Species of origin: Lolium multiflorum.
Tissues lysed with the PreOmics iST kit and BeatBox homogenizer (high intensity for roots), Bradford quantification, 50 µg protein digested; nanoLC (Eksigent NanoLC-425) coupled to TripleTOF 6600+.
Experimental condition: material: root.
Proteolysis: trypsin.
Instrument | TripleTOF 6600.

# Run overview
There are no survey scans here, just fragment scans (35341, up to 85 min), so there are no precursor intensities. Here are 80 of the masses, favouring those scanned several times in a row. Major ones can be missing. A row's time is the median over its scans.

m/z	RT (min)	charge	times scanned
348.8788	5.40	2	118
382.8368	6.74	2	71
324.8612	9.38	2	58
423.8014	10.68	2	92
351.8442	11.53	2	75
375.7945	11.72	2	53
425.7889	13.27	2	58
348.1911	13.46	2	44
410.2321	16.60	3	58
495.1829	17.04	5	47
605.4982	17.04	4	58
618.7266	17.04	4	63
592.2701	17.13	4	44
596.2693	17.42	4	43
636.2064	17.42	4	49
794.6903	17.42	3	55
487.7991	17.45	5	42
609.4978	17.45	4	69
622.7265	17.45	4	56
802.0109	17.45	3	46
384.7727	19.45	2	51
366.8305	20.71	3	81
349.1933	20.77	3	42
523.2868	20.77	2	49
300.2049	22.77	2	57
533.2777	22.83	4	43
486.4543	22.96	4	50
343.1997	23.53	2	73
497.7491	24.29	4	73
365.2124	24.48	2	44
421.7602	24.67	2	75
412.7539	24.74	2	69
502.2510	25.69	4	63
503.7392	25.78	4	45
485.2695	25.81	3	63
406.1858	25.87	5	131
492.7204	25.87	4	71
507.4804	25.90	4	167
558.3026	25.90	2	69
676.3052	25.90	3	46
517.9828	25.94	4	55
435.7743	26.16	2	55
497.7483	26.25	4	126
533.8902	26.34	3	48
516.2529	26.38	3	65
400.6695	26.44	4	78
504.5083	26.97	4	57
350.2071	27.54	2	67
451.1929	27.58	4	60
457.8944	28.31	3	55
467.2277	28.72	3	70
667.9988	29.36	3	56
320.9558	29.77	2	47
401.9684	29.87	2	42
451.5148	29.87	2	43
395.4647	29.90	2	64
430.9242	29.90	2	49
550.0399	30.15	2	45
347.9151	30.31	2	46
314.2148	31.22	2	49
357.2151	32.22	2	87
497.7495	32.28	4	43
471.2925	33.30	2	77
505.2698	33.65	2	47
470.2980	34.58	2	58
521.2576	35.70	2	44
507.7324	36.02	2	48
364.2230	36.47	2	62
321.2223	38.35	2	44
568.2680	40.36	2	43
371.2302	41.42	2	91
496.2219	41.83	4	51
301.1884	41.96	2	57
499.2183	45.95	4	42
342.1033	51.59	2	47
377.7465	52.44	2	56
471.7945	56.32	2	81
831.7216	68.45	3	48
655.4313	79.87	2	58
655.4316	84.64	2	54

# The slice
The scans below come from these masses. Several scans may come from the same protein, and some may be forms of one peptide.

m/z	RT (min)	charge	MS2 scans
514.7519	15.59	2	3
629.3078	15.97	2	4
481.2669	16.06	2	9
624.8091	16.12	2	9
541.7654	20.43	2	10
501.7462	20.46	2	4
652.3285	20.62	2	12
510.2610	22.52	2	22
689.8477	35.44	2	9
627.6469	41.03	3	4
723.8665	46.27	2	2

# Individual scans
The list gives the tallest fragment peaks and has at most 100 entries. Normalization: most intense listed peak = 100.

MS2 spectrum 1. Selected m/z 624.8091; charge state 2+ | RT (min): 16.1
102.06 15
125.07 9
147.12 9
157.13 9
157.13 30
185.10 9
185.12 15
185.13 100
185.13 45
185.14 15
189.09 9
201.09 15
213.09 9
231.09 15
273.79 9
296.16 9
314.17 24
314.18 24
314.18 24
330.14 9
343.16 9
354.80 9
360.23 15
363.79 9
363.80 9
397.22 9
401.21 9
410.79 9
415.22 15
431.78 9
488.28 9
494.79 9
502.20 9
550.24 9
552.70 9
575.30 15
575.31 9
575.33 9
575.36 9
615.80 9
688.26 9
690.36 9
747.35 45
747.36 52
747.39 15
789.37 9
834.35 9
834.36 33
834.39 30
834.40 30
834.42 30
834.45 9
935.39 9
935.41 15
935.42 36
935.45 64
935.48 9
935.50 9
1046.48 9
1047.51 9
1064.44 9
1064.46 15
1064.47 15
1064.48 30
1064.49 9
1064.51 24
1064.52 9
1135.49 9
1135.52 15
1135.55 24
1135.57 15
Peaks accounted for:
m/z 360.23: y3
m/z 488.28: y5
m/z 575.31: y6
m/z 690.36: y7
m/z 747.36: y8
m/z 834.40: y9
m/z 935.45: y10
m/z 1064.48: y11
m/z 1135.52: y12
m/z 185.13: b2
m/z 314.17: b3
m/z 415.22: b4
m/z 1046.48: y11-H2O
m/z 296.16: b3-H2O
m/z 397.22: b4-H2O
m/z 157.13: a2
m/z 615.80: prec-H2O++
m/z 330.14: internal-SGAN
m/z 102.06: imm(E)
Likeliest peptide: LAETSGDSGANVK
Estimated confidence: almost certain
Protein: V-type proton ATPase subunit G (QYE76_046142, A0AAD8WYW2)

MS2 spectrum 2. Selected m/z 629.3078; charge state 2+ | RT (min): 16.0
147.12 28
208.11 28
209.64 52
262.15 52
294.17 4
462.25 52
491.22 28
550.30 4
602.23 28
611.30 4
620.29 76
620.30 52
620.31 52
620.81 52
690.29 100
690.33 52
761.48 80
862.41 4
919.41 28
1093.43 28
Peaks accounted for:
m/z 147.12: y1
m/z 262.15: y2
m/z 491.22: y5
m/z 690.29: y7
m/z 862.41: y9
m/z 919.41: y10
m/z 602.23: y6-NH3
m/z 208.11: b2-H2O
m/z 550.30: b6-H2O
m/z 620.30: prec-H2O++
m/z 620.81: prec-NH3++
Likeliest peptide: QPIGTAAQGGDDK
Estimated confidence: highly likely
Protein: Uncharacterized protein (QYE76_037769, A0AAD8QJA3)

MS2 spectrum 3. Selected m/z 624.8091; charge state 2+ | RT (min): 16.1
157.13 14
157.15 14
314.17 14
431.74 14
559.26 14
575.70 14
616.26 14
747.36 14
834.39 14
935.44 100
Same precursor as scan 1 and at about the same time. Recurring here: that scan's b3, y8, y9 and y10.
Peaks accounted for:
m/z 747.36: y8
m/z 834.39: y9
m/z 935.44: y10
m/z 314.17: b3
m/z 559.26: b6
m/z 157.13: a2
Likeliest peptide: LAETSGDSGANVK
Estimated confidence: highly likely
Protein: V-type proton ATPase subunit G (QYE76_046142, A0AAD8WYW2)

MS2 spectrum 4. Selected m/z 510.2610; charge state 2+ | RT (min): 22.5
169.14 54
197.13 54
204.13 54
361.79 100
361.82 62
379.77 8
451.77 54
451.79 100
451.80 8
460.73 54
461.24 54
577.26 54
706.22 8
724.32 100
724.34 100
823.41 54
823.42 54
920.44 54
Peaks accounted for:
m/z 204.13: y2
m/z 577.26: y6
m/z 724.32: y7
m/z 823.41: y8
m/z 920.44: y9
m/z 460.73: y9++
m/z 197.13: b2
m/z 169.14: a2
Likeliest peptide: VPVFNSGDGK
Estimated confidence: almost certain
Protein: Uncharacterized protein (QYE76_030581, A0AAD8QPZ6)

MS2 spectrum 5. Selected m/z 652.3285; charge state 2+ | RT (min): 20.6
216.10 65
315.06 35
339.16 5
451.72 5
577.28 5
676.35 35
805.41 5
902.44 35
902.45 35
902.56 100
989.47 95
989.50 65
Peaks accounted for:
m/z 577.28: y5
m/z 676.35: y6
m/z 805.41: y7
m/z 902.45: y8
m/z 451.72: y8++
m/z 989.50: y9
m/z 216.10: b2
Likeliest peptide: TNVSPEVAETTR
Estimated confidence: almost certain
Protein: Triosephosphate isomerase, cytosolic (QYE76_048572, A0AAD8WHF5)

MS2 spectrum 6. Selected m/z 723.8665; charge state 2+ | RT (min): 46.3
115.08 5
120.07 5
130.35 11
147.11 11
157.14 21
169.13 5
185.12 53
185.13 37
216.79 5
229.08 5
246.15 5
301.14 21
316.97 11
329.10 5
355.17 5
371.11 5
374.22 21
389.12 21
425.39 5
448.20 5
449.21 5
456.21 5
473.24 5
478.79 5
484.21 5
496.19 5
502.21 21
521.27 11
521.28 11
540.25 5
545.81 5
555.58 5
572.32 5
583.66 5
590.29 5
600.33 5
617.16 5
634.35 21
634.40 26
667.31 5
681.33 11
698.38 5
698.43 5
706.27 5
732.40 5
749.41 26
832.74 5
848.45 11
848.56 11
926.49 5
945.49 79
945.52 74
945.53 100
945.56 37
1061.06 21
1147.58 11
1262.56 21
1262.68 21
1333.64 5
Peaks accounted for:
m/z 246.15: y2
m/z 374.22: y4
m/z 521.28: y5
m/z 634.35: y6
m/z 749.41: y7
m/z 848.45: y8
m/z 945.52: y9
m/z 1147.58: y11
m/z 1262.56: y12
m/z 1333.64: y13
m/z 667.31: y13++
m/z 185.13: b2
m/z 502.21: b5
m/z 732.40: y7-NH3
m/z 484.21: b5-H2O
m/z 157.14: a2
m/z 389.12: internal-ADSD
Likeliest peptide: IADSDPVDLFAGAR
Estimated confidence: almost certain
Protein: Seed maturation protein (QYE76_033642, A0AAD8WZW7)

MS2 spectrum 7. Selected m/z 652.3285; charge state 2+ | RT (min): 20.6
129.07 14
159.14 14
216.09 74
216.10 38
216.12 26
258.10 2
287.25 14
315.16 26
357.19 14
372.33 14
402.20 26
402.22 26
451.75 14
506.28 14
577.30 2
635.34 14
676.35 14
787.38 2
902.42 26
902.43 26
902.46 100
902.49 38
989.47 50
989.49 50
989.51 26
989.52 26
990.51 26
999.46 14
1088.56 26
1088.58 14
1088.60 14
The same precursor as scan 5 and at about the same time. The peaks in common include that scan's b2, y6, y8 and y9.
Peaks accounted for:
m/z 577.30: y5
m/z 676.35: y6
m/z 902.46: y8
m/z 989.49: y9
m/z 1088.56: y10
m/z 216.10: b2
m/z 315.16: b3
m/z 402.20: b4
m/z 787.38: y7-H2O
Likeliest peptide: TNVSPEVAETTR
Estimated confidence: highly likely
Protein: Triosephosphate isomerase, cytosolic (QYE76_048572, A0AAD8WHF5)

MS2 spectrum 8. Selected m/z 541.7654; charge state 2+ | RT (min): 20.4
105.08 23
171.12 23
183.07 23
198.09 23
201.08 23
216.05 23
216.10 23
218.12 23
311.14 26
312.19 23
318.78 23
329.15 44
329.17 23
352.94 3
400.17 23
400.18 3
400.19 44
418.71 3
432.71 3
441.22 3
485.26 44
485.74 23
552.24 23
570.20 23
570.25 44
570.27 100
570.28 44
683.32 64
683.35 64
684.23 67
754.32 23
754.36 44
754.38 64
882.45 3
Peaks accounted for:
m/z 312.19: y2
m/z 441.22: y3
m/z 570.27: y4
m/z 683.35: y5
m/z 754.38: y6
m/z 882.45: y7
m/z 485.26: y8++
m/z 329.15: b3
m/z 400.18: b4
m/z 552.24: y4-H2O
m/z 432.71: y7-H2O++
m/z 183.07: b2-H2O
m/z 311.14: b3-H2O
m/z 754.32: b7-NH3
m/z 198.09: internal-SQ-H2O
m/z 216.10: internal-SQ
Likeliest peptide: [Acetyl]-ASQAIEEHR
Estimated confidence: almost certain
Protein: DUF538 family protein (QYE76_034050, A0AAD8QYF4)

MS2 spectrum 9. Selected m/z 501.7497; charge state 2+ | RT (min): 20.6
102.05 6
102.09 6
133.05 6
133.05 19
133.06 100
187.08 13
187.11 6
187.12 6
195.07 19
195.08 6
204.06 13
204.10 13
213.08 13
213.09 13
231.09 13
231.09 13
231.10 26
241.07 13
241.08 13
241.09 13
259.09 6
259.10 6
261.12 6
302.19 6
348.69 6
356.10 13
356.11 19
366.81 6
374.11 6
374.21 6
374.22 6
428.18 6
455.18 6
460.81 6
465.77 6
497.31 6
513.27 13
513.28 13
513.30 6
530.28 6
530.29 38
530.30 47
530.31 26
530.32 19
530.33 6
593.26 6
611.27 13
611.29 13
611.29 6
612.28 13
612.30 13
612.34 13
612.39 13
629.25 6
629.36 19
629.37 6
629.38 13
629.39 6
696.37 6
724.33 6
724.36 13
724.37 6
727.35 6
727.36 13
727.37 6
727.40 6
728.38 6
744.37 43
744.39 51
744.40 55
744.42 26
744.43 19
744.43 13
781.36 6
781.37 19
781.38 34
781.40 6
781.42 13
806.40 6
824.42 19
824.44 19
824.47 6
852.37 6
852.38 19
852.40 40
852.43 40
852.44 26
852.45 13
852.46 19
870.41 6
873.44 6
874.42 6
Peaks accounted for:
m/z 133.06: y1
m/z 204.10: y2
m/z 261.12: y3
m/z 374.21: y4
m/z 530.31: y5
m/z 629.37: y6
m/z 744.40: y7
m/z 873.44: y8
m/z 259.10: b2
m/z 374.11: b3
m/z 870.41: b8
m/z 187.08: y2-NH3
m/z 513.27: y5-NH3
m/z 612.34: y6-NH3
m/z 727.37: y7-NH3
m/z 241.08: b2-H2O
m/z 356.11: b3-H2O
m/z 455.18: b4-H2O
m/z 611.29: b5-H2O
m/z 612.28: b5-NH3
m/z 724.36: b6-H2O
m/z 781.38: b7-H2O
m/z 852.43: b8-H2O
m/z 102.05: a1
m/z 231.10: a2
Likeliest peptide: EEDVRLGAN
Estimated confidence: almost certain
Protein: Uncharacterized protein (QYE76_037769, A0AAD8QJA3)

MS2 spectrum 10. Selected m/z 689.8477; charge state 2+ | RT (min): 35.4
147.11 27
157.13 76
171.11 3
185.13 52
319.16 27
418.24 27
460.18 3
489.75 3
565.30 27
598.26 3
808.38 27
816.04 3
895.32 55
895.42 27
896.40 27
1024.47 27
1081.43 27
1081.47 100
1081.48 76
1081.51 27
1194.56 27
Peaks accounted for:
m/z 147.11: y1
m/z 319.16: y3
m/z 418.24: y4
m/z 565.30: y5
m/z 808.38: y7
m/z 895.42: y8
m/z 1024.47: y9
m/z 1081.48: y10
m/z 1194.56: y11
m/z 185.13: b2
m/z 157.13: a2
m/z 171.11: internal-LG
m/z 460.18: internal-ESNE
Likeliest peptide: ALLGESNEFVGDK
Estimated confidence: almost certain
Protein: Triosephosphate isomerase, cytosolic (QYE76_048572, A0AAD8WHF5)

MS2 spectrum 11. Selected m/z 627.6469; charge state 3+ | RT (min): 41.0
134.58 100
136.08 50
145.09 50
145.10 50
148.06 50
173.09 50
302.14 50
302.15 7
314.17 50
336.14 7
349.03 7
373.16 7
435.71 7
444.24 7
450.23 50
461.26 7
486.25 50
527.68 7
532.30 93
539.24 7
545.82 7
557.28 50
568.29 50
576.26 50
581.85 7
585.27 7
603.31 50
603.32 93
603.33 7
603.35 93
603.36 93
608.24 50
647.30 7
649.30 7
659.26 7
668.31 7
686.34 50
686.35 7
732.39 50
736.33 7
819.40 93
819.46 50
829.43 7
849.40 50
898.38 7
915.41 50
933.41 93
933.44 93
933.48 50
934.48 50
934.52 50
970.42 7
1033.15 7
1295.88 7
Peaks accounted for:
m/z 461.26: y4
m/z 532.30: y5
m/z 603.35: y6
m/z 732.39: y7
m/z 819.40: y8
m/z 933.48: y9
m/z 173.09: b2
m/z 302.14: b3
m/z 373.16: b4
m/z 486.25: b5
m/z 557.28: b6
m/z 686.34: b7
m/z 849.40: b8
m/z 444.24: y4-NH3
m/z 668.31: b7-H2O
m/z 145.09: a2
m/z 314.17: internal-EAL
m/z 934.48: y9 M+1
Likeliest peptide: TAEALAEYVNSEAATNVK
Estimated confidence: almost certain
Protein: protein disulfide-isomerase (QYE76_009938, A0AAD8TWH5)

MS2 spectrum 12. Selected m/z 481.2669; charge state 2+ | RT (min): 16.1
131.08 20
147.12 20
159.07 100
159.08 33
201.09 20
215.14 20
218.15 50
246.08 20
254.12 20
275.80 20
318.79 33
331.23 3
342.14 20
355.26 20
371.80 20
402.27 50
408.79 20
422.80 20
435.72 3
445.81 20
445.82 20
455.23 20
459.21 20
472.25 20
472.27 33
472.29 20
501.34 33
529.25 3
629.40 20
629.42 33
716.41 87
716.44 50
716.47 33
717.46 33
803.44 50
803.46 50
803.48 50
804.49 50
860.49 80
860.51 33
Peaks accounted for:
m/z 147.12: y1
m/z 218.15: y2
m/z 331.23: y3
m/z 402.27: y4
m/z 501.34: y5
m/z 629.40: y6
m/z 716.44: y7
m/z 803.46: y8
m/z 860.49: y9
m/z 159.07: b2
m/z 131.08: a2
m/z 472.27: prec-H2O++
m/z 717.46: y7 M+1
Likeliest peptide: TGSSQVAIAK
Estimated confidence: highly likely
Protein: H15 domain-containing protein (QYE76_016818, A0AAD8V9P2)

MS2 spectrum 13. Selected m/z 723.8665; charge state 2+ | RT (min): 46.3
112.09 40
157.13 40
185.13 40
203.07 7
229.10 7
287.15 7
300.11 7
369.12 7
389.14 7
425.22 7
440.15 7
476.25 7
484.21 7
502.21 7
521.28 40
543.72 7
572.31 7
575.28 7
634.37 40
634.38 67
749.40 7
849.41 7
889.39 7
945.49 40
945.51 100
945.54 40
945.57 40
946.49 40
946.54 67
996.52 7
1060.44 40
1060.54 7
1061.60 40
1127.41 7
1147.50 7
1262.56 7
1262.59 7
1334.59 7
Same precursor as scan 6 and at about the same time. The peaks in common include scan 6's b2, b5, y5, y7, y9 and y12.
Peaks accounted for:
m/z 521.28: y5
m/z 634.37: y6
m/z 749.40: y7
m/z 945.51: y9
m/z 1060.54: y10
m/z 1262.59: y12
m/z 185.13: b2
m/z 502.21: b5
m/z 484.21: b5-H2O
m/z 157.13: a2
m/z 572.31: internal-PVDLF
m/z 112.09: imm(R-NH3)
Likeliest peptide: IADSDPVDLFAGAR
Estimated confidence: highly likely
Protein: Seed maturation protein (QYE76_033642, A0AAD8WZW7)

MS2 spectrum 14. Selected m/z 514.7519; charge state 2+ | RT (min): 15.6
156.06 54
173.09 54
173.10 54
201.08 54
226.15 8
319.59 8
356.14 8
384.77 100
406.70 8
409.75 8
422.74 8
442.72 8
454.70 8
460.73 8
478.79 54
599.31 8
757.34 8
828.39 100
Peaks accounted for:
m/z 599.31: y5
m/z 757.34: y7
m/z 828.39: y8
m/z 201.08: b2
m/z 173.09: a2
m/z 356.14: internal-PEE
Likeliest peptide: AEASAPEEPK
Estimated confidence: about even
Protein: CRAL-TRIO domain-containing protein (QYE76_014664, A0AAD8X8D9), if the peptide is right

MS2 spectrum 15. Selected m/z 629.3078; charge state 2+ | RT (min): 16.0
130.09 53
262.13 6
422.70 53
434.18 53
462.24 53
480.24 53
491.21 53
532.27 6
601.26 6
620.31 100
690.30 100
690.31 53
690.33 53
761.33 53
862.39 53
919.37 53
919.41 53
Peaks accounted for:
m/z 262.13: y2
m/z 434.18: y4
m/z 491.21: y5
m/z 690.31: y7
m/z 761.33: y8
m/z 862.39: y9
m/z 919.41: y10
m/z 130.09: y1-NH3
m/z 601.26: y6-H2O
m/z 422.70: y9-H2O++
m/z 480.24: b5-NH3
m/z 620.31: prec-H2O++
Likeliest peptide: QPIGTAAQGGDDK
Estimated confidence: almost certain
Protein: Uncharacterized protein (QYE76_037769, A0AAD8QJA3)

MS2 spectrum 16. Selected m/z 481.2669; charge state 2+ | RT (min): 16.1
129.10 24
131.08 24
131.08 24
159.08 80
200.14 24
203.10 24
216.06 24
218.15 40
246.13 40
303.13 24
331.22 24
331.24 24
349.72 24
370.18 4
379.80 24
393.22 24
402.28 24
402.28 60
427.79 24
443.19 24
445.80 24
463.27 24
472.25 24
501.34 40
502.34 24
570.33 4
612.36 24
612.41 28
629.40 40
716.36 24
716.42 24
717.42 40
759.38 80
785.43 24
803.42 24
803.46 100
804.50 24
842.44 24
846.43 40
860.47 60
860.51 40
The same precursor as scan 12 and at about the same time. Shared peaks include that scan's b2, y2, y4, y5, y6, y7 and y8.
Peaks accounted for:
m/z 218.15: y2
m/z 331.24: y3
m/z 402.28: y4
m/z 501.34: y5
m/z 629.40: y6
m/z 716.42: y7
m/z 803.46: y8
m/z 860.47: y9
m/z 159.08: b2
m/z 129.10: y1-H2O
m/z 200.14: y2-H2O
m/z 612.36: y6-NH3
m/z 349.72: y7-H2O++
m/z 785.43: y8-H2O
m/z 393.22: y8-H2O++
m/z 842.44: y9-H2O
m/z 443.19: b5-H2O
m/z 131.08: a2
m/z 472.25: prec-H2O++
m/z 303.13: internal-SSQ
m/z 502.34: y5 M+1
Likeliest peptide: TGSSQVAIAK
Estimated confidence: highly likely
Protein: H15 domain-containing protein (QYE76_016818, A0AAD8V9P2)

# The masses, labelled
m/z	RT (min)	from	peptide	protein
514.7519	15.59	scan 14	AEASAPEEPK (uncertain)	CRAL-TRIO domain-containing protein (A0AAD8X8D9), if the peptide is right
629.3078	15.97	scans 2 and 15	QPIGTAAQGGDDK	Uncharacterized protein (A0AAD8QJA3)
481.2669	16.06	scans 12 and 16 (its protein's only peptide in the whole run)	TGSSQVAIAK	H15 domain-containing protein (A0AAD8V9P2) (rests on one peptide)
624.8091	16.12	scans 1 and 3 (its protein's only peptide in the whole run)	LAETSGDSGANVK	V-type proton ATPase subunit G (A0AAD8WYW2) (rests on one peptide)
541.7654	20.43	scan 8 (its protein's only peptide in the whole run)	[Acetyl]-ASQAIEEHR	DUF538 family protein (A0AAD8QYF4) (rests on one peptide)
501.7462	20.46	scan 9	EEDVRLGAN	Uncharacterized protein (A0AAD8QJA3)
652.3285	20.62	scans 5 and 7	TNVSPEVAETTR	Triosephosphate isomerase, cytosolic (A0AAD8WHF5)
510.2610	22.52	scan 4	VPVFNSGDGK	Uncharacterized protein (A0AAD8QPZ6)
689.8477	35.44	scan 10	ALLGESNEFVGDK	Triosephosphate isomerase, cytosolic (A0AAD8WHF5)
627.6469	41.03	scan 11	TAEALAEYVNSEAATNVK	protein disulfide-isomerase (A0AAD8TWH5)
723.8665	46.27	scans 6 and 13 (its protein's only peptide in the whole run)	IADSDPVDLFAGAR	Seed maturation protein (A0AAD8WZW7) (rests on one peptide)

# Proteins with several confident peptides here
- Scans 2, 9 and 15: 2 peptides of Uncharacterized protein (QYE76_037769, A0AAD8QJA3). These scans cover residues 5-13 and 19-31 of its 290 residues.
- Scans 5, 7 and 10: 2 peptides of Triosephosphate isomerase, cytosolic (QYE76_048572, A0AAD8WHF5). These scans cover residues 179-191 and 273-284 of its 331 residues.